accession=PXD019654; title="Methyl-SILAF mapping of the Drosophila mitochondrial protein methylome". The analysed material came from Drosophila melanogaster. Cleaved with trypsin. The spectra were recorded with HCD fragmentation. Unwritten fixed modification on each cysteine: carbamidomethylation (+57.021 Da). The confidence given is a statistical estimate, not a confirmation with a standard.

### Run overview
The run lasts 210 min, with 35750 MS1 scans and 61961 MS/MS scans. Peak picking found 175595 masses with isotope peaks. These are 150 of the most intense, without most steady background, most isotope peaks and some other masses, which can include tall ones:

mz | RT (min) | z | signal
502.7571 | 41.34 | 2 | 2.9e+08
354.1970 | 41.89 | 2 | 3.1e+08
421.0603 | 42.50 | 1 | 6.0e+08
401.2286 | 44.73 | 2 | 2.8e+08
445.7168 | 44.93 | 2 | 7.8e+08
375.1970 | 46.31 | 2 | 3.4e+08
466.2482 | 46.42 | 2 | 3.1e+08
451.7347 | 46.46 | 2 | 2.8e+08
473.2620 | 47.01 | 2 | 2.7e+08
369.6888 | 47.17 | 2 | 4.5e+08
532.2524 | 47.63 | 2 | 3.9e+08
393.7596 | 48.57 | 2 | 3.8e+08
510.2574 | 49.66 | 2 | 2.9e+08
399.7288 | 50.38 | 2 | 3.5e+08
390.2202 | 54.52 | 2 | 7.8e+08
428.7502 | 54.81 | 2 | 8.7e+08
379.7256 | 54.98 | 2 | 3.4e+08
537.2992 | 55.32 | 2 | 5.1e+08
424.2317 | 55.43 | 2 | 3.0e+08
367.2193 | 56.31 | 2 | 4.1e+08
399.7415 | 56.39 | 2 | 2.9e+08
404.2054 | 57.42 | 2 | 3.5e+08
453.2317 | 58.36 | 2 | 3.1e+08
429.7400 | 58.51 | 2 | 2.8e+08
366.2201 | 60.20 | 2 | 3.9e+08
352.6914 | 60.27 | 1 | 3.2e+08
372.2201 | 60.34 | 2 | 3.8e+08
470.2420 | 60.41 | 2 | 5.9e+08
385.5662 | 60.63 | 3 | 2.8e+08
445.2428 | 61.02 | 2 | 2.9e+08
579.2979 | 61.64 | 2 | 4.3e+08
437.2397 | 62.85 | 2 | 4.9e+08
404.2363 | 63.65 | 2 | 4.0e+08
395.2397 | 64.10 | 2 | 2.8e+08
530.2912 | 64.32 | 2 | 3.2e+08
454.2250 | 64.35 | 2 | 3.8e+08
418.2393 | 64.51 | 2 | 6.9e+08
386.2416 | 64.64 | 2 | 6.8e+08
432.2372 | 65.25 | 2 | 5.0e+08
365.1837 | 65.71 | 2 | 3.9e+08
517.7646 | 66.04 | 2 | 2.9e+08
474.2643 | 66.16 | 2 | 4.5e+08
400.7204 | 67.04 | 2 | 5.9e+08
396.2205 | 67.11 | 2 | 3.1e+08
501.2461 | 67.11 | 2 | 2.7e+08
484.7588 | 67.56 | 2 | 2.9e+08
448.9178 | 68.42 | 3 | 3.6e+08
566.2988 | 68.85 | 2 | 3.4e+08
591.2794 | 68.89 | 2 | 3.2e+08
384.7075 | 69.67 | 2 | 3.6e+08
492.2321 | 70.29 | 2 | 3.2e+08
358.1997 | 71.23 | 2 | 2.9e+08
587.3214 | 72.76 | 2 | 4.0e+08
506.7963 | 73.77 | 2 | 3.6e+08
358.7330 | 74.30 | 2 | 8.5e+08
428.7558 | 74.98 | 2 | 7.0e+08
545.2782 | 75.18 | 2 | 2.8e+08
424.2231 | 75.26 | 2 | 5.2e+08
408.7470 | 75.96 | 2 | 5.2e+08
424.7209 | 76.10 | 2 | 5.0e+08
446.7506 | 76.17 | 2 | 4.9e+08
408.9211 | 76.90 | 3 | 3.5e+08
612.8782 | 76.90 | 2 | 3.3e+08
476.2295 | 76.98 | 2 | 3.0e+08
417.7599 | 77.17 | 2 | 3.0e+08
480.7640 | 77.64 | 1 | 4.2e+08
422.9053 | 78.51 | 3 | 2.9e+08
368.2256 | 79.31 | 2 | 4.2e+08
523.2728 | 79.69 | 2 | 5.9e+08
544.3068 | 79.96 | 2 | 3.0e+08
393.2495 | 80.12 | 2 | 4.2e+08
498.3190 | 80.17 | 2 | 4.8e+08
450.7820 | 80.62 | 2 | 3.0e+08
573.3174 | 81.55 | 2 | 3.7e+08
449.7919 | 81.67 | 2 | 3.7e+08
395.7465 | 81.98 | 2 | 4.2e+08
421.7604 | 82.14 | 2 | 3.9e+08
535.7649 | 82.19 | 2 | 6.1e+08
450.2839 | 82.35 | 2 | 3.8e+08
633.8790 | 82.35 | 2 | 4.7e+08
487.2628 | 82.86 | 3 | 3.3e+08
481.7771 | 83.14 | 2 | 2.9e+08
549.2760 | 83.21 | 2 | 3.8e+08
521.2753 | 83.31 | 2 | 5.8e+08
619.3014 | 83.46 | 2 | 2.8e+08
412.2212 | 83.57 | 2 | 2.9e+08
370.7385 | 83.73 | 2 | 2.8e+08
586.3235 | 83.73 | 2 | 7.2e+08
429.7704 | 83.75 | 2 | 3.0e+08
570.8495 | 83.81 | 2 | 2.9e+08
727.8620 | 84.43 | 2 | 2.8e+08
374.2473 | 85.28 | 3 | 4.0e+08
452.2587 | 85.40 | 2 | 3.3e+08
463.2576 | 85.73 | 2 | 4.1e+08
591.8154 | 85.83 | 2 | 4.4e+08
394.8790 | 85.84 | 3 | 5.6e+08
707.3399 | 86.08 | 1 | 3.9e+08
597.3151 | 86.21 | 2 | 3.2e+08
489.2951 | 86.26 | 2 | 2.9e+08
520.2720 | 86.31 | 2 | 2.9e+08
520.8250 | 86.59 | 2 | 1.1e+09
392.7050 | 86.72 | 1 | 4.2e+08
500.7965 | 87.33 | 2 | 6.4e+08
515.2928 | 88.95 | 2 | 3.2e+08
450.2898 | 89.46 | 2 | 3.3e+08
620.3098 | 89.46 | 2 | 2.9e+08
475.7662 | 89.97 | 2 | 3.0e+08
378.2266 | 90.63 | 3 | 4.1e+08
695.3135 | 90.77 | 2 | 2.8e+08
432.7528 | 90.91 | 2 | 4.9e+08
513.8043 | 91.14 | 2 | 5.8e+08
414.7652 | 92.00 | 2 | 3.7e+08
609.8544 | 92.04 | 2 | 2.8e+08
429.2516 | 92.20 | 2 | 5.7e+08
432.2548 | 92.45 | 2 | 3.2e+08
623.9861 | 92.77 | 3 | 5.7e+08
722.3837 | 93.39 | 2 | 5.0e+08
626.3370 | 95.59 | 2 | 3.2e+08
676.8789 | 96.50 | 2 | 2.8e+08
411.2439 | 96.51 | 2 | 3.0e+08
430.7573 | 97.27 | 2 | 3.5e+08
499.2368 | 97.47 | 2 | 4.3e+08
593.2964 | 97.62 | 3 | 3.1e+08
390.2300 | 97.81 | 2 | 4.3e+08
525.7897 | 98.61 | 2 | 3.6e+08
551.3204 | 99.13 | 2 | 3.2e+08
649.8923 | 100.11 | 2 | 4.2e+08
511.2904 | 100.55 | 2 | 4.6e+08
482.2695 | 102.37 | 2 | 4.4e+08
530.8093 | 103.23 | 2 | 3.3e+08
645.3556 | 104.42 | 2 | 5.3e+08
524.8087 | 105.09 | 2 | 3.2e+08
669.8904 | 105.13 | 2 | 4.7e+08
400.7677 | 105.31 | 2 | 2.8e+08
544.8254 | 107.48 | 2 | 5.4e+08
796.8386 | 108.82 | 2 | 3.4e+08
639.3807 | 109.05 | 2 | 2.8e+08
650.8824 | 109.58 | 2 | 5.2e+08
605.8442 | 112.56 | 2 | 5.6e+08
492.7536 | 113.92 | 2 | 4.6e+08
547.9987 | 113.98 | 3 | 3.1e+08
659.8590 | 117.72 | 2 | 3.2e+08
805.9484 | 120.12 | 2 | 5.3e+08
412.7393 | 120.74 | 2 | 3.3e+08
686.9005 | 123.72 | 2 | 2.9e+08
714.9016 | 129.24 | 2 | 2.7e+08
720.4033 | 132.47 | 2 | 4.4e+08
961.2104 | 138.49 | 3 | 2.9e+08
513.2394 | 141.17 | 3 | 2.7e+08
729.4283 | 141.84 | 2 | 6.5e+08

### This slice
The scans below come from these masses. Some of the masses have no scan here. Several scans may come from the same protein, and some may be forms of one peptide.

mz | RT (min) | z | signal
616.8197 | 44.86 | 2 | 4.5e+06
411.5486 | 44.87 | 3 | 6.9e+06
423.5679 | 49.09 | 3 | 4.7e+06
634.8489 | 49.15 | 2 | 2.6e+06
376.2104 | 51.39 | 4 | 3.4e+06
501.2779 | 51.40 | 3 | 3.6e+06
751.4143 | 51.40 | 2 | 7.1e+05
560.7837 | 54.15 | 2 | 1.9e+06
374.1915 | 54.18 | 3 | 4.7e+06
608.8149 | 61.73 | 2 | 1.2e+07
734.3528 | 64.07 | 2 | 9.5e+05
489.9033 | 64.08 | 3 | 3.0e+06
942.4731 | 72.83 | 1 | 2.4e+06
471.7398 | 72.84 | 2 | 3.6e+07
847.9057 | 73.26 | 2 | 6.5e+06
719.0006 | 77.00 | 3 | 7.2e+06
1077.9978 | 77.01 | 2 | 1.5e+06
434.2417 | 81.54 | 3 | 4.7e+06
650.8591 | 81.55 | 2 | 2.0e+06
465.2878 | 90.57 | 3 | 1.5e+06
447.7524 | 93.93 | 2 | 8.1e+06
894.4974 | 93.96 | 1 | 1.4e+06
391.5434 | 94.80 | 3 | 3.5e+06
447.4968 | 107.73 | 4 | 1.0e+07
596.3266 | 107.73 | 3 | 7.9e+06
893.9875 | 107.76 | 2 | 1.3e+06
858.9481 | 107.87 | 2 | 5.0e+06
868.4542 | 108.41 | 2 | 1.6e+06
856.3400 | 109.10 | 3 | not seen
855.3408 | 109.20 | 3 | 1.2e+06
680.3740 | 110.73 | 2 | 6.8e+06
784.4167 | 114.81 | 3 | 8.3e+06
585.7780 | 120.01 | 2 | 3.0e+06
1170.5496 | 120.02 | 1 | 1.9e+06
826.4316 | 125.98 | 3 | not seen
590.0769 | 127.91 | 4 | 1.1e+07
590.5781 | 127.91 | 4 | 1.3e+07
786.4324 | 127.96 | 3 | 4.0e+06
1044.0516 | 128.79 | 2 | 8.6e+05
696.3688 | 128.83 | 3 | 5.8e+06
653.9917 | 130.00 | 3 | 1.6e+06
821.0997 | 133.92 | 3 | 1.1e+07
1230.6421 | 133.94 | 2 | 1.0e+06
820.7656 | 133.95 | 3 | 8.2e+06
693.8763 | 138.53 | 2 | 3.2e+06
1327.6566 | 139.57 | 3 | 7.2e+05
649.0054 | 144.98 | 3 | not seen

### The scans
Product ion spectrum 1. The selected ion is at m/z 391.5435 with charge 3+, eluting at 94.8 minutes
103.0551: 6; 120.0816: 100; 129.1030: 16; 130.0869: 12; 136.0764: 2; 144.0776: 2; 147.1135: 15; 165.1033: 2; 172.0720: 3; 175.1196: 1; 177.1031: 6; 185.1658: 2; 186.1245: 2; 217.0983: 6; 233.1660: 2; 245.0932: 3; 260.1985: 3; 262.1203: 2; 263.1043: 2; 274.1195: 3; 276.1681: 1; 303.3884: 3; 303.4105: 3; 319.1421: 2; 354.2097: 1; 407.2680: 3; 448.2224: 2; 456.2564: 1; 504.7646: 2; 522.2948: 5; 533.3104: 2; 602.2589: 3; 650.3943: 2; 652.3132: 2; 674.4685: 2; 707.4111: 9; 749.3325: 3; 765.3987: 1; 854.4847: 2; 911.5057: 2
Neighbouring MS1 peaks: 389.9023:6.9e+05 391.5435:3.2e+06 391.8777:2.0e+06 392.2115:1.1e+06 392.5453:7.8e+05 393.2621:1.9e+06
Peak assignments:
- 147.1135: y1
- 260.1985: y2
- 407.2680: y3
- 522.2948: y4
- 650.3943: y5
- 707.4111: y6
- 354.2097: y6^2
- 854.4847: y7
- 911.5057: y8
- 456.2564: y8^2
- 262.1203: b2
- 319.1421: b3
- 129.1030: y1-H2O
- 130.0869: y1-NH3
- 504.7646: y9-NH3^2
- 245.0932: b2-NH3
- 749.3325: b7-NH3
- 144.0776: NG-CO internal
- 172.0720: NG internal
- 186.1245: GK internal
- 263.1043: DF internal
- 448.2224: FGKD internal
- 120.0816: immonium F
Candidate: FNGFGKDFIK [confident]

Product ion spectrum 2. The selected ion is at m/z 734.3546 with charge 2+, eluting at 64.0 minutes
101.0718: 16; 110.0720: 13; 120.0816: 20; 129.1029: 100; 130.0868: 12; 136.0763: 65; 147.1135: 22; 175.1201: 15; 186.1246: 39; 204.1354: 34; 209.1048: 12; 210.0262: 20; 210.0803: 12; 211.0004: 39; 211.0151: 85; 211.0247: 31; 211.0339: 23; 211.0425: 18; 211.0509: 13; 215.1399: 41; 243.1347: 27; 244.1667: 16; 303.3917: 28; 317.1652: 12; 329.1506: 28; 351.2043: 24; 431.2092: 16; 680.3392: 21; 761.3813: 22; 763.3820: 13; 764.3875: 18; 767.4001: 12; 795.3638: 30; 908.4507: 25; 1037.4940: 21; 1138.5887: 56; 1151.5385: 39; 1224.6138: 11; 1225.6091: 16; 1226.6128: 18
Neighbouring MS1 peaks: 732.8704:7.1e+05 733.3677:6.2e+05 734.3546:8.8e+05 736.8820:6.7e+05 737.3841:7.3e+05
Peak assignments:
- 147.1135: y1
- 204.1354: y2
- 351.2043: y3
- 680.3392: y6
- 795.3638: y7
- 908.4507: y8
- 1037.4940: y9
- 1151.5385: y10
- 317.1652: b3
- 431.2092: b4
- 129.1029: y1-H2O
- 130.0868: y1-NH3
- 186.1246: y2-H2O
- 101.0718: immonium Q
- 120.0816: immonium F
Candidate: MGKNELDNSQFGK [confident]

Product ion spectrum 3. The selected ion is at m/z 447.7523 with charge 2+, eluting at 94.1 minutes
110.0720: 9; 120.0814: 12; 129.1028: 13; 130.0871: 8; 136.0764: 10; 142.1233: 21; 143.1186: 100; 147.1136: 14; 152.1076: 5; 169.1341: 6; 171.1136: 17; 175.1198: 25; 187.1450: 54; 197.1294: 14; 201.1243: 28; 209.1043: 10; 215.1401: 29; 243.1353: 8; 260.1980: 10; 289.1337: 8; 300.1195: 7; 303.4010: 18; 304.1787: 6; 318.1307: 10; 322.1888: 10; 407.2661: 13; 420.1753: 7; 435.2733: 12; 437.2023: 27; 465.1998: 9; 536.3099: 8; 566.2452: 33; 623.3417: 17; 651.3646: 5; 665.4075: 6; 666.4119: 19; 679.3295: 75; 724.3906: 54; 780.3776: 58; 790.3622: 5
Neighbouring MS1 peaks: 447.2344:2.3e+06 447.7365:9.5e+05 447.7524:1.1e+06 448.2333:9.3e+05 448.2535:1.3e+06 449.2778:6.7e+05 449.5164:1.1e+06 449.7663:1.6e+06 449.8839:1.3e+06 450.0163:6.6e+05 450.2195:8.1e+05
Peak assignments:
- 147.1136: y1
- 260.1980: y2
- 407.2661: y3
- 536.3099: y4
- 623.3417: y5
- 724.3906: y6
- 171.1136: b2
- 129.1028: y1-H2O
- 130.0871: y1-NH3
- 143.1186: a2
- 300.1195: TSE-H2O internal
- 318.1307: TSE internal
- 465.1998: TSEF internal
- 120.0814: immonium F
Candidate: GITSEFLK [confident]

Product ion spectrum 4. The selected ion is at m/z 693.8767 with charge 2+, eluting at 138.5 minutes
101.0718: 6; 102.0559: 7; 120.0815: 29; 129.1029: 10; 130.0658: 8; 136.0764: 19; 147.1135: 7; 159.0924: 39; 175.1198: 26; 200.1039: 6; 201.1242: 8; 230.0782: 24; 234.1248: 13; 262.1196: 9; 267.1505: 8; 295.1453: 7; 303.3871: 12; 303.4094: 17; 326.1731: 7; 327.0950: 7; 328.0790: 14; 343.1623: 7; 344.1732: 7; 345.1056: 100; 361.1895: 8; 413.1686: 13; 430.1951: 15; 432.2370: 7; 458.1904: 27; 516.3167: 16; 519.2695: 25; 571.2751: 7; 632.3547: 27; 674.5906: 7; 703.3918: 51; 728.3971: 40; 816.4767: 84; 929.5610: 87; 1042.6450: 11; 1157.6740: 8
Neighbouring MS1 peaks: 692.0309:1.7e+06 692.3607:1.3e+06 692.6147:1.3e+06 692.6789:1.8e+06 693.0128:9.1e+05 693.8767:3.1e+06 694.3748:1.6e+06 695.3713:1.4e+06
Peak assignments:
- 175.1198: y1
- 432.2370: y3
- 519.2695: y4
- 632.3547: y5
- 703.3918: y6
- 816.4767: y7
- 929.5610: y8
- 1042.6450: y9
- 1157.6740: y10
- 230.0782: b2
- 345.1056: b3
- 458.1904: b4
- 571.2751: b5
- 344.1732: y2-NH3
- 327.0950: b3-H2O
- 328.0790: b3-NH3
- 430.1951: a4
- 201.1242: IS internal
- 343.1623: NDI internal
- 159.0924: immonium W
Candidate: DNDIILAISAWR [confident]

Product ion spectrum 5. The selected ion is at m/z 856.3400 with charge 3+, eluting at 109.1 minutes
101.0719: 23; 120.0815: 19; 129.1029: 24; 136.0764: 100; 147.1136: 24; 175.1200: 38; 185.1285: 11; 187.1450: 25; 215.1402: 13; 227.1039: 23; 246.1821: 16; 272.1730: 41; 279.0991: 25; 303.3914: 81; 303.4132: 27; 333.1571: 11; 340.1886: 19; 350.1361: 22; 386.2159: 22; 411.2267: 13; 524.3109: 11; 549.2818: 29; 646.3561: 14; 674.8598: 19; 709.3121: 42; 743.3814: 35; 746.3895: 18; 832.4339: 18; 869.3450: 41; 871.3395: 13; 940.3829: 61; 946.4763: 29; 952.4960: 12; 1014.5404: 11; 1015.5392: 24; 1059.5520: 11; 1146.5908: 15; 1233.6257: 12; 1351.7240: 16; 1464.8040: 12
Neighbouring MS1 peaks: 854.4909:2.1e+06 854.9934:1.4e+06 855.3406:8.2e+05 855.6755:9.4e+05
Peak assignments:
- 175.1200: y1
- 272.1730: y2
- 386.2159: y3
- 549.2818: y4
- 709.3121: y5
- 869.3450: y6
- 940.3829: y7
- 279.0991: b2
- 350.1361: b3
- 120.0815: immonium F
- 136.0764: immonium Y
Candidate: YDAFMGYGPATDDGYACCYNPR with an M+3 precursor [fairly confident]

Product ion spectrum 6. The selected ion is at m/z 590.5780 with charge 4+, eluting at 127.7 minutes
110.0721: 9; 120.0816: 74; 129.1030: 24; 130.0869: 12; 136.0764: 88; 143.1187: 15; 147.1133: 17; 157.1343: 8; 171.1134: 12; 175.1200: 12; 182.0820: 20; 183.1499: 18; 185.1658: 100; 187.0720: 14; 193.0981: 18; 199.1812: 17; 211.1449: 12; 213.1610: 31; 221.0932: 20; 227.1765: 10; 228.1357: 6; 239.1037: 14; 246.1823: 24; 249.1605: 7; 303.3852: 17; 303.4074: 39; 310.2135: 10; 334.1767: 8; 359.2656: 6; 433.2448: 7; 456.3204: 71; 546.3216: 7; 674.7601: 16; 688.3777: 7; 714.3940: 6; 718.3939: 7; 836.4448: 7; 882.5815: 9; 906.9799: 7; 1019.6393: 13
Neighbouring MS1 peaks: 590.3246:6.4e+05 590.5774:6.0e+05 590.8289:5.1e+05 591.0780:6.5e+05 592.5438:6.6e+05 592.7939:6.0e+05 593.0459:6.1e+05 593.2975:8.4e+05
Peak assignments:
- 147.1133: y1
- 246.1823: y2
- 359.2656: y3
- 456.3204: y4
- 882.5815: y8
- 1019.6393: y9
- 213.1610: b2
- 433.2448: b4
- 129.1030: y1-H2O
- 130.0869: y1-NH3
- 185.1658: a2
- 143.1187: GL-CO internal
- 171.1134: GL internal
- 183.1499: IP-CO internal
- 187.0720: GE internal
- 193.0981: YG-CO internal
- 211.1449: IP internal
- 221.0932: YG internal
- 228.1357: GLG internal
- 310.2135: PIV internal
- 334.1767: IYG internal
- 110.0721: immonium H
- 120.0816: immonium F
- 136.0764: immonium Y
Candidate: VIYGLGEFNDMVHANKIPIVK with an M+2 precursor [fairly confident]

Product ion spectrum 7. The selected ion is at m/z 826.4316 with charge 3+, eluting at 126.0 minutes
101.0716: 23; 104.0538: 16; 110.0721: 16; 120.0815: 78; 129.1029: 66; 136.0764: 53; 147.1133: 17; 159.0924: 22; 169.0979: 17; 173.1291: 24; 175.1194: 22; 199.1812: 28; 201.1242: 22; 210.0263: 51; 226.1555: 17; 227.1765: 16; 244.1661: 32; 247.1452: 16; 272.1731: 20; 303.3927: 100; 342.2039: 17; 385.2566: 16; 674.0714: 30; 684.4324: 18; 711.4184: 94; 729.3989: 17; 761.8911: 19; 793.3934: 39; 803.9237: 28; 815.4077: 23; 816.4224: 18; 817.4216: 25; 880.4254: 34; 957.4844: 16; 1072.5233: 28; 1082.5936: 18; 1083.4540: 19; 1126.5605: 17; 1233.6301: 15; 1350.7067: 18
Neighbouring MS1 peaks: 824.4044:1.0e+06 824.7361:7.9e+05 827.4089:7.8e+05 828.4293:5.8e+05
Peak assignments:
- 147.1133: y1
- 244.1661: y2
- 793.3934: y7
- 880.4254: y8
- 1126.5605: y10
- 1350.7067: b12
- 129.1029: y1-H2O
- 226.1555: y2-H2O
- 729.3989: y7-CH4SO
- 816.4224: y8-CH4SO
- 1233.6301: b11-H2O
- 104.0538: immonium M
- 120.0815: immonium F
- 136.0764: immonium Y
- 817.4216: y8-CH4SO M+1
Candidate: AAYLTYRDPVTVFVSPGM(ox)TFPK with an M+1 precursor [fairly confident]; or AAYLTYRDPVTVFVSP(ox)GMTFPK with an M+1 precursor [doubtful]
The doubt is over which residue is modified.

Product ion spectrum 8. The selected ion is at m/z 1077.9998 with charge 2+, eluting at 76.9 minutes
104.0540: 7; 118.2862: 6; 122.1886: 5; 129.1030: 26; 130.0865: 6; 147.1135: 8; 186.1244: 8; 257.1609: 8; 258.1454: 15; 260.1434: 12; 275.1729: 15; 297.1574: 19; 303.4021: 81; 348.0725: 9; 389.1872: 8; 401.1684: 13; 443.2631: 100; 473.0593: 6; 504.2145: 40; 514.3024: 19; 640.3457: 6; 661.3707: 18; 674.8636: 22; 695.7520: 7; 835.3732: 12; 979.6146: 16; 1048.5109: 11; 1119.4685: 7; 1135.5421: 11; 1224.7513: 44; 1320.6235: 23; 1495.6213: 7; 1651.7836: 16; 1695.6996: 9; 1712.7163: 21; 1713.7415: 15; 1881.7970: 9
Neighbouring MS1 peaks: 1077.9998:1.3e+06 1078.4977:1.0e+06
Peak assignments:
- 147.1135: y1
- 275.1729: y2
- 443.2631: y4
- 514.3024: y5
- 661.3707: y6
- 1048.5109: y10
- 1135.5421: y11
- 1320.6235: y13
- 1651.7836: y16
- 260.1434: b2
- 389.1872: b3
- 504.2145: b4
- 835.3732: b7
- 1712.7163: b16
- 129.1030: y1-H2O
- 130.0865: y1-NH3
- 257.1609: y2-H2O
- 258.1454: y2-NH3
- 1695.6996: b16-NH3
- 297.1574: PAQ internal
- 104.0540: immonium M
Candidate: MKEDPSFGQSGSQDFAPAQK [confident]

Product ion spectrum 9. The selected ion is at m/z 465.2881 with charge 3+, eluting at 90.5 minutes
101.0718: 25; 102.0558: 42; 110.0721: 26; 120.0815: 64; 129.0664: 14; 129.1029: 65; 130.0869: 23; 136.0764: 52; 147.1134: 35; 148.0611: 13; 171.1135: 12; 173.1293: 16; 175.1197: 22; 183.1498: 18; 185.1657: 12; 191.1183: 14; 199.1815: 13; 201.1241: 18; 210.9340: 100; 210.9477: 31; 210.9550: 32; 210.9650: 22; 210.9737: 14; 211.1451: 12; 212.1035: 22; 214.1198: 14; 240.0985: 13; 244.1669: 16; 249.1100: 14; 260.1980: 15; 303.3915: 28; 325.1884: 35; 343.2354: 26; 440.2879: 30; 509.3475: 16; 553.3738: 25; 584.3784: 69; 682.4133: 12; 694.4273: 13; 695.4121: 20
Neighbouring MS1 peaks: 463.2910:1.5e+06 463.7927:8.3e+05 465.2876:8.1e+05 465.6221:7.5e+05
Peak assignments:
- 147.1134: y1
- 260.1980: y2
- 244.1669: y4^2
- 584.3784: y5
- 343.2354: b3
- 440.2879: b4
- 553.3738: b5
- 682.4133: b6
- 129.1029: y1-H2O
- 130.0869: y1-NH3
- 695.4121: y6-NH3
- 325.1884: PNL internal
- 101.0718: immonium Q
- 102.0558: immonium E
Candidate: KTIPLEQPNLLK [confident]

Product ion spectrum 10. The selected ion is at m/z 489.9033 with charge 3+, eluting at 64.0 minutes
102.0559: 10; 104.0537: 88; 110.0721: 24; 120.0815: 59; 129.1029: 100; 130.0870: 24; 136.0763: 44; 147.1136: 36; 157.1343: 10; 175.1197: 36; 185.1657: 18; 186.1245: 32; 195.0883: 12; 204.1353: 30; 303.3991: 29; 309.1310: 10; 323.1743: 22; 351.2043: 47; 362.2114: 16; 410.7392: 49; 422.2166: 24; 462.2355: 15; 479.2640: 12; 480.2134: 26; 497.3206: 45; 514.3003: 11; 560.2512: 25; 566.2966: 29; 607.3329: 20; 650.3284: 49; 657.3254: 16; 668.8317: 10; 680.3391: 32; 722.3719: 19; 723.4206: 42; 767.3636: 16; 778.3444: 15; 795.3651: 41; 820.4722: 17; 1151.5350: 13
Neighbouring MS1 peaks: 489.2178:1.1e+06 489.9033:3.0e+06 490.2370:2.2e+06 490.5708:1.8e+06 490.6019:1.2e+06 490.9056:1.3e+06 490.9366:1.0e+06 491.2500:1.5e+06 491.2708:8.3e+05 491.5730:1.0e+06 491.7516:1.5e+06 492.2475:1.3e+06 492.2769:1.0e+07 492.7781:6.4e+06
The same neutral mass as scan 2, at another charge and at about the same time. Recurring here: that scan's y1, y2, y3, y6, y7 and y10.
Peak assignments:
- 147.1136: y1
- 204.1353: y2
- 351.2043: y3
- 479.2640: y4
- 566.2966: y5
- 680.3391: y6
- 795.3651: y7
- 1151.5350: y10
- 668.8317: y12^2
- 560.2512: b5
- 129.1029: y1-H2O
- 130.0870: y1-NH3
- 186.1245: y2-H2O
- 462.2355: y4-NH3
- 778.3444: y7-NH3
- 102.0559: immonium E
- 104.0537: immonium M
- 120.0815: immonium F
Candidate: MGKNELDNSQFGK [confident]
Likely interfering peptide: HGNLIDPPEPKPR (3+, m/z 490.60): y1 175.1197, b2 195.0883, b3 309.1310, b4 422.2166, y4 497.3206, b6 650.3284, y6 723.4206, y7 820.4722

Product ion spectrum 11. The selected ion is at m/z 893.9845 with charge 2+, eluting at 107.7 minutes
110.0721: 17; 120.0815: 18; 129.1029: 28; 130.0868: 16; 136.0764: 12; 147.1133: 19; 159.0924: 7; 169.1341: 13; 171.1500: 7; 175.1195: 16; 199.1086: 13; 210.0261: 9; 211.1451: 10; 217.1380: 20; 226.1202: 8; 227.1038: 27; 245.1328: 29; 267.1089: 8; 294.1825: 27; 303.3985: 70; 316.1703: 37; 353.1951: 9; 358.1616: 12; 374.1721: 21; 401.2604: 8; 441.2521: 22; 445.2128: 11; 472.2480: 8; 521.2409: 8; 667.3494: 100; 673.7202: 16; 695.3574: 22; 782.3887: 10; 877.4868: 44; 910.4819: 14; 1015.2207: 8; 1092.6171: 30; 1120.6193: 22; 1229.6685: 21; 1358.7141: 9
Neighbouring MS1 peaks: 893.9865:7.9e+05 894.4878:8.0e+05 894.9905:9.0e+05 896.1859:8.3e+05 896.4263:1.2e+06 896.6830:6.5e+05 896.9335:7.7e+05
Peak assignments:
- 147.1133: y1
- 294.1825: y2
- 441.2521: y3
- 667.3494: y5
- 877.4868: y7
- 1092.6171: y9
- 1229.6685: y10
- 1358.7141: y11
- 245.1328: b2
- 316.1703: b3
- 695.3574: b6
- 782.3887: b7
- 910.4819: b8
- 1120.6193: b10
- 129.1029: y1-H2O
- 130.0868: y1-NH3
- 217.1380: a2
- 199.1086: PE-CO internal
- 211.1451: PI internal
- 227.1038: PE internal
- 267.1089: EH internal
- 353.1951: HSK internal
- 374.1721: PEF internal
- 445.2128: MALE internal
- 521.2409: PEFF internal
- 110.0721: immonium H
- 120.0815: immonium F
Candidate: LMALEHSKPIPEFFK [confident]

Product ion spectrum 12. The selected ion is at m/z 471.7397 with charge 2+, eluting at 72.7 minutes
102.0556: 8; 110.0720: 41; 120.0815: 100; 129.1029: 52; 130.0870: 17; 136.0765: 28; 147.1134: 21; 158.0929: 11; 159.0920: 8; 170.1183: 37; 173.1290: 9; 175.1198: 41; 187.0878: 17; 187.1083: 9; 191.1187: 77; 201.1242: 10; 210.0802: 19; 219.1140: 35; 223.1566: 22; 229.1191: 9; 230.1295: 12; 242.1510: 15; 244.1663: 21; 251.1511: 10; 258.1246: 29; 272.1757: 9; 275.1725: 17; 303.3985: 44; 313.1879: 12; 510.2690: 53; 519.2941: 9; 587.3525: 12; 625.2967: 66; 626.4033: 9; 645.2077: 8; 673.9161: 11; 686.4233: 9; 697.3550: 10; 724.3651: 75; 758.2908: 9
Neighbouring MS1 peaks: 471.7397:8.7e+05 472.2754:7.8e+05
Peak assignments:
- 175.1198: y1
- 510.2690: y4
- 625.2967: y5
- 724.3651: y6
- 219.1140: b2
- 158.0929: y1-NH3
- 191.1187: a2
- 120.0815: immonium F
- 136.0765: immonium Y
Candidate: AFVDYTAR [confident]

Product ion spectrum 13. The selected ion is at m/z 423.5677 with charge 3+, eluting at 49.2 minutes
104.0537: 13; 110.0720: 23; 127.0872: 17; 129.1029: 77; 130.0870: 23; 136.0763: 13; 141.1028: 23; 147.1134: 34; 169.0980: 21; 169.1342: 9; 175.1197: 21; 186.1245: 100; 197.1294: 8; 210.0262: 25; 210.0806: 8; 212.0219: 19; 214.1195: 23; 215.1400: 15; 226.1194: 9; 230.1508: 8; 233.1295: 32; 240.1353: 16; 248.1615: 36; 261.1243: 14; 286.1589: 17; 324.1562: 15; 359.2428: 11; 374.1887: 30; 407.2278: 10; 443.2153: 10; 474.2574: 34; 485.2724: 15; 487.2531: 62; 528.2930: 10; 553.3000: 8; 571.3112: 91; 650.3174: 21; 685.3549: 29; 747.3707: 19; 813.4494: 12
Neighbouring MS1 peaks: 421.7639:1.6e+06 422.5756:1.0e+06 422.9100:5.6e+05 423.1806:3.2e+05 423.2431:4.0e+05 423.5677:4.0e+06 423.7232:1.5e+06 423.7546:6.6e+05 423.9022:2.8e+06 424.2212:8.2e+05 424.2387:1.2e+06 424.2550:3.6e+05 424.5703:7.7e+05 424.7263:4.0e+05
Peak assignments:
- 147.1134: y1
- 248.1615: y2
- 474.2574: y4
- 571.3112: y5
- 286.1589: y5^2
- 685.3549: y6
- 813.4494: y7
- 407.2278: y7^2
- 528.2930: y9^2
- 214.1195: b2
- 129.1029: y1-H2O
- 130.0870: y1-NH3
- 230.1508: y2-H2O
- 553.3000: y5-H2O
- 186.1245: a2
- 324.1562: PPE internal
- 485.2724: LEKN internal
Candidate: NVLEKNPPETK [confident]

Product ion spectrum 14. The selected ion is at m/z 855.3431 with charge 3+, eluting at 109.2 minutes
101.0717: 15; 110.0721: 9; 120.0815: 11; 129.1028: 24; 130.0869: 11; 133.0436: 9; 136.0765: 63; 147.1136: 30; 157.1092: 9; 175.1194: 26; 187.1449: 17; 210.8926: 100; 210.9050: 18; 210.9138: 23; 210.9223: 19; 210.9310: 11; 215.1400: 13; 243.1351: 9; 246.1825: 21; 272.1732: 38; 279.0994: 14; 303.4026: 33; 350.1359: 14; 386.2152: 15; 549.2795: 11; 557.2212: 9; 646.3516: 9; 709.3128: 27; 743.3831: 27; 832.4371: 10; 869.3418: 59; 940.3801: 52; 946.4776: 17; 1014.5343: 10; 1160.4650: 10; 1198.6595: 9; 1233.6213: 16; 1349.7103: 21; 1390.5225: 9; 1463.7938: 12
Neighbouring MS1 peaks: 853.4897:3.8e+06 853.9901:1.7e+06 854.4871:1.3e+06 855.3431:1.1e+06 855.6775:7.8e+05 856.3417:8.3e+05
Peak assignments:
- 175.1194: y1
- 272.1732: y2
- 386.2152: y3
- 549.2795: y4
- 709.3128: y5
- 869.3418: y6
- 940.3801: y7
- 1160.4650: y9
- 1390.5225: y11
- 279.0994: b2
- 350.1359: b3
- 157.1092: y1-H2O
- 557.2212: PATDDG internal
- 120.0815: immonium F
- 133.0436: immonium C(cam)
- 136.0765: immonium Y
Candidate: YDAFMGYGPATDDGYACCYNPR [confident]

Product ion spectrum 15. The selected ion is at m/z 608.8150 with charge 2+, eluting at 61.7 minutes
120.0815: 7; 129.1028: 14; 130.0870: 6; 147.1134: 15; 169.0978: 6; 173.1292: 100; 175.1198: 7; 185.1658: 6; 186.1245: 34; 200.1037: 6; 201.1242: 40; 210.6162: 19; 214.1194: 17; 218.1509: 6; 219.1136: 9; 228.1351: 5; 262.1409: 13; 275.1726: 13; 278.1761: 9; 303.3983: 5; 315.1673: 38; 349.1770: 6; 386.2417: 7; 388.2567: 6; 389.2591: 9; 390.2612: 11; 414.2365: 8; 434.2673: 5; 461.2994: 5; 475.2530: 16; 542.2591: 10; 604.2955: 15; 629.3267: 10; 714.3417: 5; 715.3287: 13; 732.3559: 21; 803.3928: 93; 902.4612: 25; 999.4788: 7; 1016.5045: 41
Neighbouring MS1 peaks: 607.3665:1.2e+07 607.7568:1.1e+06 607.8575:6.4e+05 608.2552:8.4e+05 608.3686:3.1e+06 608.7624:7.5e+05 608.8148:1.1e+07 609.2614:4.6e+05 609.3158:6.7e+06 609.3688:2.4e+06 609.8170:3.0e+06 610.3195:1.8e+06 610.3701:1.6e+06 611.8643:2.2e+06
Peak assignments:
- 147.1134: y1
- 262.1409: y2
- 475.2530: y4
- 604.2955: y5
- 732.3559: y6
- 803.3928: y7
- 902.4612: y8
- 1016.5045: y9
- 201.1242: b2
- 315.1673: b3
- 414.2365: b4
- 129.1028: y1-H2O
- 130.0870: y1-NH3
- 714.3417: y6-H2O
- 715.3287: y6-NH3
- 999.4788: y9-NH3
- 173.1292: a2
- 386.2417: a4
- 186.1245: NV-CO internal
- 200.1037: AQ internal
- 214.1194: NV internal
- 228.1351: LN internal
Candidate: SLNVAQENVDK [confident]

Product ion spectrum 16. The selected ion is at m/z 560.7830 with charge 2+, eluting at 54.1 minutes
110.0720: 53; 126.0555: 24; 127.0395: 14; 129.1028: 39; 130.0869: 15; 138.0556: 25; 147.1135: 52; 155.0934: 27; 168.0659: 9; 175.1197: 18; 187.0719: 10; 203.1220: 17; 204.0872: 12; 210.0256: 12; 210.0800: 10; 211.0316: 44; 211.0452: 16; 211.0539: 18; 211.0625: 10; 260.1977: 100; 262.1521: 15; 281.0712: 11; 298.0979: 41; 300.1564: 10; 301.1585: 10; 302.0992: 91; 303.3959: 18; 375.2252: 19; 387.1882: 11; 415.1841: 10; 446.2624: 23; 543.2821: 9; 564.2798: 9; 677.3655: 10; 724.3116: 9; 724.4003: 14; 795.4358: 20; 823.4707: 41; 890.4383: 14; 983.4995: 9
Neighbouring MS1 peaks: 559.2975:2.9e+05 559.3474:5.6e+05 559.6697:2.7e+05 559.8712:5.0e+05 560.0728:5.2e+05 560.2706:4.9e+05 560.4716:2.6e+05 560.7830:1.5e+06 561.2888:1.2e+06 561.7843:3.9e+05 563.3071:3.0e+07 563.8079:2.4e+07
Peak assignments:
- 147.1135: y1
- 260.1977: y2
- 823.4707: y7
- 983.4995: y8
- 298.0979: b2
- 724.3116: b6
- 129.1028: y1-H2O
- 130.0869: y1-NH3
- 564.2798: PITDH internal
- 677.3655: PITDHL internal
- 110.0720: immonium H
Candidate: HCPITDHLK [confident]

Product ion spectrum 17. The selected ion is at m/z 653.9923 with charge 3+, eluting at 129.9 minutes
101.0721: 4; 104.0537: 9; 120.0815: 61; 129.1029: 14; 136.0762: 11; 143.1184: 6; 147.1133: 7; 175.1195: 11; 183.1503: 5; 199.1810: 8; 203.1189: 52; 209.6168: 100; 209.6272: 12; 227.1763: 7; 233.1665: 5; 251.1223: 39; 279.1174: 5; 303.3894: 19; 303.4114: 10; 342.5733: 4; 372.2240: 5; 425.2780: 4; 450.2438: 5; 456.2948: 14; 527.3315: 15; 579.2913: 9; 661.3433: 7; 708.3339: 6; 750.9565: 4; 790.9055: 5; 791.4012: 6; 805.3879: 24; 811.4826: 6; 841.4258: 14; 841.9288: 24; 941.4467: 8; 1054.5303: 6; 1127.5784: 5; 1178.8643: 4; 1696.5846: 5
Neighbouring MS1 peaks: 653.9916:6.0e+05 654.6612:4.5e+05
Peak assignments:
- 175.1195: y1
- 450.2438: y3
- 579.2913: y4
- 708.3339: y5
- 805.3879: y6
- 790.9055: y13^2
- 841.4258: y14^2
- 279.1174: b2
- 941.4467: b8
- 1054.5303: b9
- 251.1223: a2
- 425.2780: PLLT internal
- 101.0721: immonium Q
- 104.0537: immonium M
- 120.0815: immonium F
- 791.4012: y13^2 M+1
- 841.9288: y14^2 M+1
Candidate: FMTTVEPLLTPEEFQR with a sodium ion in place of a proton (+21.982 Da); the site is not settled [fairly confident]

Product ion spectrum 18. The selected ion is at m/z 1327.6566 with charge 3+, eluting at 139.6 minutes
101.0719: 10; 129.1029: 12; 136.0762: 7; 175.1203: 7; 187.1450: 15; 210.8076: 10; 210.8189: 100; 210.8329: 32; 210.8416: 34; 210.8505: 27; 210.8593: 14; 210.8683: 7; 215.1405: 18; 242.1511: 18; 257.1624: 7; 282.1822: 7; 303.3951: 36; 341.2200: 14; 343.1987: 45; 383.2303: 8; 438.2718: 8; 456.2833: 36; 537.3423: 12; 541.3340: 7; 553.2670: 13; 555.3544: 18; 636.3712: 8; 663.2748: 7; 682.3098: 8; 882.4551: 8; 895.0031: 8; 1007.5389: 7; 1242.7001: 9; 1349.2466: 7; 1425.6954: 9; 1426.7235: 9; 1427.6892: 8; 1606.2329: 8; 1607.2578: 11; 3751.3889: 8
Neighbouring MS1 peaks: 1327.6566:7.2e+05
Peak assignments:
- 636.3712: y5
- 882.4551: y7
- 1425.6954: y12
- 1606.2329: y29^2
- 215.1405: b2
- 343.1987: b3
- 456.2833: b4
- 555.3544: b5
- 129.1029: y1-H2O
- 257.1624: y2-H2O
- 438.2718: b4-H2O
- 537.3423: b5-H2O
- 187.1450: a2
- 282.1822: PIA internal
- 341.2200: QLV internal
- 101.0719: immonium Q
- 136.0762: immonium Y
Candidate: TIQLVVNPN(deam)GNVGFTYEHSPAEGQPIAMMMDYVVQK with an M+2 precursor [doubtful]; or TIQLVVNPNGNVGFTYEHSPAEGQPIAMMMDYVVQK with an M+3 precursor [doubtful]; or TIQLVVNPNGN(deam)VGFTYEHSPAEGQPIAMMMDYVVQK with an M+2 precursor [doubtful]
The extra dalton could be deamidation or an isotope peak.

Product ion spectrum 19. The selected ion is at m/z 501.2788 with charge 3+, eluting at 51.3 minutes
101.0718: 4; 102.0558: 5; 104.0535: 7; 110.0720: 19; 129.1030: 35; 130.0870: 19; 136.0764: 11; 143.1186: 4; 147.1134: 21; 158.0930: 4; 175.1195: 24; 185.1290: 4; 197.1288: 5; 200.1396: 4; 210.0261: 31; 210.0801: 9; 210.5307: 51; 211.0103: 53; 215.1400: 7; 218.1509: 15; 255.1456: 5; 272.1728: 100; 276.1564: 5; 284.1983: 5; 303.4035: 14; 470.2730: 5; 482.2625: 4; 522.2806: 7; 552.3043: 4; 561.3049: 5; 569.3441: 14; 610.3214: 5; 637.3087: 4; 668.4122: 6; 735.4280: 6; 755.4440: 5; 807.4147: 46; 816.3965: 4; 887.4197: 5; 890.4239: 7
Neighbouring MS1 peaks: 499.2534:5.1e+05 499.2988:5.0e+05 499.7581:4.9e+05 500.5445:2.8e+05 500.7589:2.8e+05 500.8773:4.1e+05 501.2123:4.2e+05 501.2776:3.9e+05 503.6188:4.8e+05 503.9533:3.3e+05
Peak assignments:
- 147.1134: y1
- 218.1509: y2
- 482.2625: y4
- 610.3214: y5
- 470.2730: b4
- 569.3441: b5
- 668.4122: b6
- 755.4440: b7
- 561.3049: b10^2
- 129.1030: y1-H2O
- 130.0870: y1-NH3
- 200.1396: y2-H2O
- 816.3965: y7-H2O
- 101.0718: immonium Q
- 102.0558: immonium E
- 110.0720: immonium H
- 136.0764: immonium Y
Candidate: LREAVVSHQTYAK [confident]

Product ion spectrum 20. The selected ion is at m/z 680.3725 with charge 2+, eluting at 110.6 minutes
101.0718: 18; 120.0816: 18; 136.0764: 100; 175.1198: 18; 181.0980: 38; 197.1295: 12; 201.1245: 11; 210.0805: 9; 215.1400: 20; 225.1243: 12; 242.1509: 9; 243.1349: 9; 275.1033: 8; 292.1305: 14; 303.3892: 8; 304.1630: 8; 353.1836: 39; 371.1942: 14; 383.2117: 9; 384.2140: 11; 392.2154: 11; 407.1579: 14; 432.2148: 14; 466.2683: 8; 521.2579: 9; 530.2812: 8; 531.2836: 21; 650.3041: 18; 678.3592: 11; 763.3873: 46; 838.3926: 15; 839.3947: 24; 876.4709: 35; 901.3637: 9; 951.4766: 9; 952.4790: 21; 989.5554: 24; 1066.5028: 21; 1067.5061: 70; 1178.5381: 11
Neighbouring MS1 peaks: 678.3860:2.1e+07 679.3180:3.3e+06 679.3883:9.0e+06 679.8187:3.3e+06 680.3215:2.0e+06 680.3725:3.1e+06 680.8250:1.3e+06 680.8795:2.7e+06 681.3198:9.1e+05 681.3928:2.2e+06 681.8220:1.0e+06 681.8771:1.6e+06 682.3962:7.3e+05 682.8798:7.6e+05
Peak assignments:
- 392.2154: y4
- 521.2579: y5
- 650.3041: y6
- 763.3873: y7
- 876.4709: y8
- 989.5554: y9
- 243.1349: b2
- 371.1942: b3
- 225.1243: b2-H2O
- 353.1836: b3-H2O
- 466.2683: b4-H2O
- 215.1400: a2
- 101.0718: immonium Q
Candidate: ELQLLLEETGSK [confident]
Likely interfering peptide: YQDLCNFLER (2+, m/z 679.32): y1 175.1198, b2 292.1305, y2 304.1630, b3 407.1579, y5 678.3592, y6 838.3926, y7 951.4766, y8 1066.5028

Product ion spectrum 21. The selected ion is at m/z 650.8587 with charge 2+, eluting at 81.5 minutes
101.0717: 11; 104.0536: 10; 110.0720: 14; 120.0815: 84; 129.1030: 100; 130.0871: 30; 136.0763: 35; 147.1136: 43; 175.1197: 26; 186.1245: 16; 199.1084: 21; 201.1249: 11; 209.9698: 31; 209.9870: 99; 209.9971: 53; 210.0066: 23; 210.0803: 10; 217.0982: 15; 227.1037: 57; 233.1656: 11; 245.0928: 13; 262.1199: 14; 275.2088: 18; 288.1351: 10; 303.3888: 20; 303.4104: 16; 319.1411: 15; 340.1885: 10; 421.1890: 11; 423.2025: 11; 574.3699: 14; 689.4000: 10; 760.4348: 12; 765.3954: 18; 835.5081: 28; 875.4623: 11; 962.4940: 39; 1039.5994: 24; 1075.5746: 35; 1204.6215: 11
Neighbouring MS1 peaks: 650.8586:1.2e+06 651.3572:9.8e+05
Compared with scan 1, the neutral mass is about 128.09 Da heavier. The peaks in common include that scan's b2, b3 and y1. Shifted by that mass: that scan's y6 to 835.5081 (y7 here), y8 to 1039.5994 (y9 here).
Peak assignments:
- 147.1136: y1
- 275.2088: y2
- 835.5081: y7
- 1039.5994: y9
- 262.1199: b2
- 319.1411: b3
- 129.1030: y1-H2O
- 130.0871: y1-NH3
- 245.0928: b2-NH3
- 120.0815: immonium F
Candidate: FNGFGKDFIKK [confident]

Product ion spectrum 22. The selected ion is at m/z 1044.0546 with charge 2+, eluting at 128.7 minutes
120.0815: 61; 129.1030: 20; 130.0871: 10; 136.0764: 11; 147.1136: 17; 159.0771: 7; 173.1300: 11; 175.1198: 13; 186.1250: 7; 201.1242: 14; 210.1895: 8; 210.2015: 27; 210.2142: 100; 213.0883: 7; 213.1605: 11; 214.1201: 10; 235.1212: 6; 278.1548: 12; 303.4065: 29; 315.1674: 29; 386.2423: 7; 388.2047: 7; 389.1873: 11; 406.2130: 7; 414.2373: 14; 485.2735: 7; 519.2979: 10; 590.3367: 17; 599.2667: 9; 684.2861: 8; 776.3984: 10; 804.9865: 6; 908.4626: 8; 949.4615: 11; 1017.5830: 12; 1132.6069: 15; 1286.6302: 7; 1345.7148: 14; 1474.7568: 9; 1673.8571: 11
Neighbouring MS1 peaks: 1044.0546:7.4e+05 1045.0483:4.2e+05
Against scan 15, the neutral mass is about 870.48 Da heavier. Recurring here: that scan's b2, b3, b4 and y1. Moved by the same mass: scan 15's y2 to 1132.6069 (y10 here), y4 to 1345.7148 (y12 here), y5 to 1474.7568 (y13 here), y7 to 1673.8571 (y15 here).
Peak assignments:
- 147.1136: y1
- 278.1548: y2
- 406.2130: y3
- 519.2979: y4
- 590.3367: y5
- 776.3984: y7
- 1017.5830: y9
- 1132.6069: y10
- 1345.7148: y12
- 1474.7568: y13
- 1673.8571: y15
- 201.1242: b2
- 315.1674: b3
- 414.2373: b4
- 485.2735: b5
- 129.1030: y1-H2O
- 130.0871: y1-NH3
- 388.2047: y3-H2O
- 389.1873: y3-NH3
- 173.1300: a2
- 386.2423: a4
Candidate: SLNVAQENVDKLADALQMK [fairly confident]

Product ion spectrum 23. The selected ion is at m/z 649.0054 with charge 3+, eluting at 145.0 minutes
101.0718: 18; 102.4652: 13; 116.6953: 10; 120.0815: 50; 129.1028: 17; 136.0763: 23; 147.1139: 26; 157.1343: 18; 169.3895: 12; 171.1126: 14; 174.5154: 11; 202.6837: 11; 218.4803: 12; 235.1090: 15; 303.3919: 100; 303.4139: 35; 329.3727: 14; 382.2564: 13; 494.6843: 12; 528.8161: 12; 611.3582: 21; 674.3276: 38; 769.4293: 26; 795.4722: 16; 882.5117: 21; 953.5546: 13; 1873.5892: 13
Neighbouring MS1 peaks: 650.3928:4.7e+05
Peak assignments:
- 147.1139: y1
- 769.4293: y6
- 882.5117: y7
- 953.5546: y8
- 171.1126: b2
- 129.1028: y1-H2O
- 101.0718: immonium Q
- 120.0815: immonium F
- 136.0763: immonium Y
Candidate: LGPDSFVQM(ox)ALQLAFYK with an M+1 precursor [fairly confident]

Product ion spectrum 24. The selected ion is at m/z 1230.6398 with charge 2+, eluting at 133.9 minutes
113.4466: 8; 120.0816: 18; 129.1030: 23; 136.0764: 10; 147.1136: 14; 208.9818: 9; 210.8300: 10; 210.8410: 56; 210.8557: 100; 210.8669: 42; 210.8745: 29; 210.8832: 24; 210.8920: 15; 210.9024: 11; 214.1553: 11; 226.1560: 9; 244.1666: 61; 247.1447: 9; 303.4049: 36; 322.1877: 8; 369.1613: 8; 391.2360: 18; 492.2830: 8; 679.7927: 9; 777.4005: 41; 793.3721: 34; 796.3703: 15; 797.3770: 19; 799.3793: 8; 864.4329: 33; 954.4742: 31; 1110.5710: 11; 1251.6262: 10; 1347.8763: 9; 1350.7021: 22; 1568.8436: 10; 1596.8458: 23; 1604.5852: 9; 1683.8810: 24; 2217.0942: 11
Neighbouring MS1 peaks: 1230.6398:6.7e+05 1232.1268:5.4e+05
Peak assignments:
- 147.1136: y1
- 244.1666: y2
- 391.2360: y3
- 492.2830: y4
- 777.4005: y7
- 864.4329: y8
- 1110.5710: y10
- 954.4742: b8
- 1350.7021: b12
- 1596.8458: b14
- 1683.8810: b15
- 2217.0942: b20
- 129.1030: y1-H2O
- 226.1560: y2-H2O
- 1568.8436: a14
- 120.0816: immonium F
- 136.0764: immonium Y
Candidate: AAYLTYRDPVTVFVSPGMTFPK [fairly confident]

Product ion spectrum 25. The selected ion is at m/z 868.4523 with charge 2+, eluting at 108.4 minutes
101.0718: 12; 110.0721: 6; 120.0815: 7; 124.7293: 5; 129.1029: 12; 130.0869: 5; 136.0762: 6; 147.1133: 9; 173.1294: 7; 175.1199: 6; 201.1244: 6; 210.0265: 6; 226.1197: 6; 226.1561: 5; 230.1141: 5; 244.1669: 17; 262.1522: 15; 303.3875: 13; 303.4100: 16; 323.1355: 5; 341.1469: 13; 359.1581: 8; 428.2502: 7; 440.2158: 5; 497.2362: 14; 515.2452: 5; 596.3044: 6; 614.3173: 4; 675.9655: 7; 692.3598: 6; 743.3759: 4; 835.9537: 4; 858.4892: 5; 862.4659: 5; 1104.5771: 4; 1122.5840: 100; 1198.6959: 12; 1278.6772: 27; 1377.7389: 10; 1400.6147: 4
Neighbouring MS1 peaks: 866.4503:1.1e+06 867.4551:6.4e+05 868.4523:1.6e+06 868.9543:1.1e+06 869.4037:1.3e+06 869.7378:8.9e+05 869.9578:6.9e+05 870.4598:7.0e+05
Peak assignments:
- 175.1199: y1
- 262.1522: y2
- 692.3598: y6
- 862.4659: y8
- 1122.5840: y10
- 1278.6772: y12
- 1377.7389: y13
- 359.1581: b3
- 515.2452: b5
- 614.3173: b6
- 1104.5771: y10-H2O
- 341.1469: b3-H2O
- 440.2158: b4-H2O
- 497.2362: b5-H2O
- 596.3044: b6-H2O
- 230.1141: TQ internal
- 101.0718: immonium Q
- 136.0762: immonium Y
Candidate: ETQVGVPYGILTTDSR [confident]

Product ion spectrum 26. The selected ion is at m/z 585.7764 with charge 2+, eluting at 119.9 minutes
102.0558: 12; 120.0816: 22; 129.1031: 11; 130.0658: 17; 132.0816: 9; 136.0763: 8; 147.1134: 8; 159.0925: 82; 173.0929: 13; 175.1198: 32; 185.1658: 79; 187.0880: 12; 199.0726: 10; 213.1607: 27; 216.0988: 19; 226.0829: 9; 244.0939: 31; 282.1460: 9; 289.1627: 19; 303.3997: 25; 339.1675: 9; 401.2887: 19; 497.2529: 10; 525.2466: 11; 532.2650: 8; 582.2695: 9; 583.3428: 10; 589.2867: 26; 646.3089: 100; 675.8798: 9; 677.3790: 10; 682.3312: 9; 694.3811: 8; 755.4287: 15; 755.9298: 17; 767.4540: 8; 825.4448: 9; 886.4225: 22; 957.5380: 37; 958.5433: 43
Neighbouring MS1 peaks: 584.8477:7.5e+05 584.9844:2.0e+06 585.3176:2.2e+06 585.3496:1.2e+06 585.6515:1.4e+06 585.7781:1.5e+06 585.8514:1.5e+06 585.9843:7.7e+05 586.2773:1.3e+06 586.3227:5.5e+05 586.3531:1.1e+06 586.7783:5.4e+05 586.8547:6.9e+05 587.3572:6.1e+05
Peak assignments:
- 175.1198: y1
- 289.1627: y3
- 532.2650: y5
- 589.2867: y6
- 646.3089: y7
- 282.1460: b3
- 339.1675: b4
- 525.2466: b5
- 582.2695: b6
- 497.2529: a5
- 159.0925: immonium W
Candidate: (pyro)-QLGGWGGGWGGR [confident]

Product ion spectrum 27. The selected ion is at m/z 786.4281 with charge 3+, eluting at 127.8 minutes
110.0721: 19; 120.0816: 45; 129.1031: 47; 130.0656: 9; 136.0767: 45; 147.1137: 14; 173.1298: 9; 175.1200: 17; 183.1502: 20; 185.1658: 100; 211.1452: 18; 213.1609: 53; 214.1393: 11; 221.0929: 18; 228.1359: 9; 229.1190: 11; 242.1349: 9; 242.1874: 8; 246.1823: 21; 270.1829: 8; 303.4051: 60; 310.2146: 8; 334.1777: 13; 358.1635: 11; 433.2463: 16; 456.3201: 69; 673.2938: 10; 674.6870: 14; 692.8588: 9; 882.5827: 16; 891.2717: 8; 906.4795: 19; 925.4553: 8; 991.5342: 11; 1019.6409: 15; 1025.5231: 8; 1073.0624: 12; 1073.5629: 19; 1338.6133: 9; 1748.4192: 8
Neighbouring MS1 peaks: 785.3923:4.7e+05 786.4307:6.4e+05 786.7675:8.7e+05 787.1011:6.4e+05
Peak assignments:
- 147.1137: y1
- 246.1823: y2
- 456.3201: y4
- 882.5827: y8
- 1019.6409: y9
- 906.4795: y16^2
- 991.5342: y18^2
- 1073.0624: y19^2
- 213.1609: b2
- 433.2463: b4
- 129.1031: y1-H2O
- 185.1658: a2
- 183.1502: IP-CO internal
- 211.1452: IP internal
- 221.0929: YG internal
- 228.1359: GLG internal
- 242.1874: KI internal
- 310.2146: PIV internal
- 334.1777: IYG internal
- 110.0721: immonium H
- 120.0816: immonium F
- 136.0767: immonium Y
- 1073.5629: y19^2 M+1
Candidate: VIYGLGEFNDMVHANKIPIVK [fairly confident]

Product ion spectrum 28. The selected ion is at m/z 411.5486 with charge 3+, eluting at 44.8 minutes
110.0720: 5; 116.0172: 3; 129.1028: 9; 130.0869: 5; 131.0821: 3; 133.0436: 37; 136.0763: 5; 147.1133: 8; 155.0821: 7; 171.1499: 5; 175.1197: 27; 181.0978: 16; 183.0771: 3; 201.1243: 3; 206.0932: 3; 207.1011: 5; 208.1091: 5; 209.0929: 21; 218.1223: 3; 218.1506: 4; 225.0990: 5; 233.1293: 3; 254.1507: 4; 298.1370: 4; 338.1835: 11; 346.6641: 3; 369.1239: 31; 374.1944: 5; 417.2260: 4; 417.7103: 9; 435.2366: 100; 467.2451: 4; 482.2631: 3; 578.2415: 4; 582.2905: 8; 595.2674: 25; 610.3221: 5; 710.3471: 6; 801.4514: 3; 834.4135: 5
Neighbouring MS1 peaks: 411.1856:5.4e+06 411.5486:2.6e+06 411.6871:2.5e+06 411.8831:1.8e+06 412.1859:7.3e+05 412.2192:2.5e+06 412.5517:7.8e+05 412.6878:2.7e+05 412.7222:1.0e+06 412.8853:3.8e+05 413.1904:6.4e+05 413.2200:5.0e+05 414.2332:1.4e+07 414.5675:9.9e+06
Against scan 19, this peptide measures about 269.19 Da lighter. Recurring here: that scan's y1, y2, y4 and y5.
Peak assignments:
- 147.1133: y1
- 218.1506: y2
- 482.2631: y4
- 610.3221: y5
- 374.1944: y6^2
- 834.4135: y7
- 417.7103: y7^2
- 467.2451: y8^2
- 129.1028: y1-H2O
- 130.0869: y1-NH3
- 201.1243: y2-NH3
- 183.0771: b2-H2O
- 110.0720: immonium H
- 136.0763: immonium Y
Candidate: EAVVSHQTYAK [confident]

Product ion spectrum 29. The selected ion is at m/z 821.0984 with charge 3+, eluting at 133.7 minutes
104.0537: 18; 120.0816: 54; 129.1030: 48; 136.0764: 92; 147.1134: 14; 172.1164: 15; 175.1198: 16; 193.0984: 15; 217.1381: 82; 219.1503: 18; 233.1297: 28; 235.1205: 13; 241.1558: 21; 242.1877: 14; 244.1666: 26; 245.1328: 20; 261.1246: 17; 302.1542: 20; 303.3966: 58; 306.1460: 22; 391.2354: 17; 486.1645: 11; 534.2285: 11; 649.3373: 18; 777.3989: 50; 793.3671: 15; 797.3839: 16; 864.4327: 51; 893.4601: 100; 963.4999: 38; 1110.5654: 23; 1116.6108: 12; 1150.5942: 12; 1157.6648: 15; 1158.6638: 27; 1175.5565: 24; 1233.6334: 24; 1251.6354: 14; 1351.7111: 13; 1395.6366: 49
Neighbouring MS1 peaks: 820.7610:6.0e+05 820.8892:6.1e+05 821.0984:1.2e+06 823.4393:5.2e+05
Peak assignments:
- 147.1134: y1
- 244.1666: y2
- 391.2354: y3
- 777.3989: y7
- 864.4327: y8
- 963.4999: y9
- 1110.5654: y10
- 306.1460: b3
- 1150.5942: b10
- 1251.6354: b11
- 129.1030: y1-H2O
- 1233.6334: b11-H2O
- 104.0537: immonium M
- 120.0816: immonium F
- 136.0764: immonium Y
Candidate: AAYLTYRDPVTVFVSPGMTFPK with an M+1 precursor [fairly confident]

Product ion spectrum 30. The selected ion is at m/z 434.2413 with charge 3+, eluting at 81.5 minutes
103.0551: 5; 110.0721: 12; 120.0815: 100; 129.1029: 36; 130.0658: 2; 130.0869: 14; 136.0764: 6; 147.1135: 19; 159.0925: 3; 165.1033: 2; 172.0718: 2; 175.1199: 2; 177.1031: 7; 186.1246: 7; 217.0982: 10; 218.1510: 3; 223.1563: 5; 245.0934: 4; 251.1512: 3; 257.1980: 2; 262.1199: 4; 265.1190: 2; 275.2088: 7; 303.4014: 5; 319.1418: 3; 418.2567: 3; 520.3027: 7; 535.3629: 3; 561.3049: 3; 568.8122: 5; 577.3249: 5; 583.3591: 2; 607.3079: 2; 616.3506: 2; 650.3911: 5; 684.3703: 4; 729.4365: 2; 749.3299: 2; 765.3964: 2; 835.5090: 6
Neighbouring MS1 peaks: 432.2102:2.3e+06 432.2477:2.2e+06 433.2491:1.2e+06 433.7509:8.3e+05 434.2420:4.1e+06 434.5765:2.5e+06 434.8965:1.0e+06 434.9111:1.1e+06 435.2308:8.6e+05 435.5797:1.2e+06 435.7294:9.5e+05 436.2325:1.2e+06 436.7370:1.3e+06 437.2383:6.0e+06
Same neutral mass as scan 21, in a different charge state and at about the same time. The peaks in common include scan 21's b2, b3, y1, y2 and y7.
Peak assignments:
- 147.1135: y1
- 275.2088: y2
- 535.3629: y4
- 650.3911: y5
- 835.5090: y7
- 418.2567: y7^2
- 520.3027: y9^2
- 577.3249: y10^2
- 262.1199: b2
- 319.1418: b3
- 129.1029: y1-H2O
- 130.0869: y1-NH3
- 257.1980: y2-H2O
- 568.8122: y10-NH3^2
- 245.0934: b2-NH3
- 749.3299: b7-NH3
- 172.0718: NG internal
- 186.1246: GK internal
- 120.0815: immonium F
Candidate: FNGFGKDFIKK [confident]

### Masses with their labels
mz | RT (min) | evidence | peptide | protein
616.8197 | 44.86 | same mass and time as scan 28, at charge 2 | EAVVSHQTYAK | CRAT
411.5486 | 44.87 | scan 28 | EAVVSHQTYAK | CRAT
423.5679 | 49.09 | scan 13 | NVLEKNPPETK | CRAT
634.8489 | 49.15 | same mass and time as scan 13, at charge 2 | NVLEKNPPETK | CRAT
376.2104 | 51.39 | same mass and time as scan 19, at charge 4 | LREAVVSHQTYAK | CRAT
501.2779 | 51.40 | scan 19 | LREAVVSHQTYAK | CRAT
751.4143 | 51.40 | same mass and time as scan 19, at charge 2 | LREAVVSHQTYAK | CRAT
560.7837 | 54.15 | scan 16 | HCPITDHLK | CRAT
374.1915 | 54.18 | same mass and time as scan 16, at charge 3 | HCPITDHLK | CRAT
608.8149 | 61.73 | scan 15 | SLNVAQENVDK | CRAT
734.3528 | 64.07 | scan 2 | MGKNELDNSQFGK | CRAT
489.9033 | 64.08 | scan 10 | MGKNELDNSQFGK | CRAT
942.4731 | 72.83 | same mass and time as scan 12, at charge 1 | AFVDYTAR | CRAT
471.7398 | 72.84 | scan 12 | AFVDYTAR | CRAT
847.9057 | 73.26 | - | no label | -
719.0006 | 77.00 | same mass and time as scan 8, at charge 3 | MKEDPSFGQSGSQDFAPAQK | CRAT
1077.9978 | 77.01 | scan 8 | MKEDPSFGQSGSQDFAPAQK | CRAT
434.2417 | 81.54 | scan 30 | FNGFGKDFIKK | CRAT
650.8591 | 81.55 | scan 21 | FNGFGKDFIKK | CRAT
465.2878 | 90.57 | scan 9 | KTIPLEQPNLLK | CRAT
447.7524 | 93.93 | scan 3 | GITSEFLK | CRAT
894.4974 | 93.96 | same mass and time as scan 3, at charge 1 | GITSEFLK | CRAT
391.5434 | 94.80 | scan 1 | FNGFGKDFIK | CRAT
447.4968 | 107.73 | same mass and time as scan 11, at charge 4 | LMALEHSKPIPEFFK | CRAT
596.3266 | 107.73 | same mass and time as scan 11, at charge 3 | LMALEHSKPIPEFFK | CRAT
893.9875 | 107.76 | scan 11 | LMALEHSKPIPEFFK | CRAT
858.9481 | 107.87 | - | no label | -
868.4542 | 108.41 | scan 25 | ETQVGVPYGILTTDSR | CRAT
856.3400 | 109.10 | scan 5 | YDAFMGYGPATDDGYACCYNPR with an M+3 precursor | CRAT
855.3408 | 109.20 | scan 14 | YDAFMGYGPATDDGYACCYNPR | CRAT
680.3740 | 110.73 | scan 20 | ELQLLLEETGSK | CRAT
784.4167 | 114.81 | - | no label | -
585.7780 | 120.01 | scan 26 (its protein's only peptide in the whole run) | (pyro)-QLGGWGGGWGGR | GEO08372p1 (A1Z8H0) (rests on one peptide)
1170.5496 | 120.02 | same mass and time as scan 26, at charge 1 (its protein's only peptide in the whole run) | (pyro)-QLGGWGGGWGGR | GEO08372p1 (A1Z8H0) (rests on one peptide)
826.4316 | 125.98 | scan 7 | AAYLTYRDPVTVFVSPGM(ox)TFPK with an M+1 precursor (site uncertain) | CRAT
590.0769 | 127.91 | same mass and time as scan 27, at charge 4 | VIYGLGEFNDMVHANKIPIVK | CRAT
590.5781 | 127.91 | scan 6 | VIYGLGEFNDMVHANKIPIVK with an M+2 precursor | CRAT
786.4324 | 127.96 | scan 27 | VIYGLGEFNDMVHANKIPIVK | CRAT
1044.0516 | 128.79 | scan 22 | SLNVAQENVDKLADALQMK | CRAT
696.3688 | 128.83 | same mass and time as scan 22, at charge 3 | SLNVAQENVDKLADALQMK | CRAT
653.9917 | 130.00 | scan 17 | FMTTVEPLLTPEEFQR with a sodium ion in place of a proton (+21.982 Da); the site is not settled | CRAT
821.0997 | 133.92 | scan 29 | AAYLTYRDPVTVFVSPGMTFPK with an M+1 precursor | CRAT
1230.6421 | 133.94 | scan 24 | AAYLTYRDPVTVFVSPGMTFPK | CRAT
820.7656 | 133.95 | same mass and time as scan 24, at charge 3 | AAYLTYRDPVTVFVSPGMTFPK | CRAT
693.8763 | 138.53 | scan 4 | DNDIILAISAWR | CRAT
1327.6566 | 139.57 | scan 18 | TIQLVVNPN(deam)GNVGFTYEHSPAEGQPIAMMMDYVVQK with an M+2 precursor (only a guess) | CRAT, if the peptide is right
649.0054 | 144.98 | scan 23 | LGPDSFVQM(ox)ALQLAFYK with an M+1 precursor | CRAT

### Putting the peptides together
- Scans 1, 2, 3, 4, 5, 6, 7, 8, 9, 10, 11, 12, 13, 14, 15, 16, 17, 19, 20, 21, 22, 23, 24, 25, 27, 28, 29 and 30: 22 peptides of Carnitine O-Acetyl-Transferase, isoform A (CRAT, Q9VI16). These scans cover residues 65-76, 89-104, 107-114, 119-130, 142-163, 171-212, 273-288, 393-412, 425-443, 447-457, 460-476, 529-541, 558-572, 593-635 and 649-659 of its 662 residues. Scan 18 may belong here too.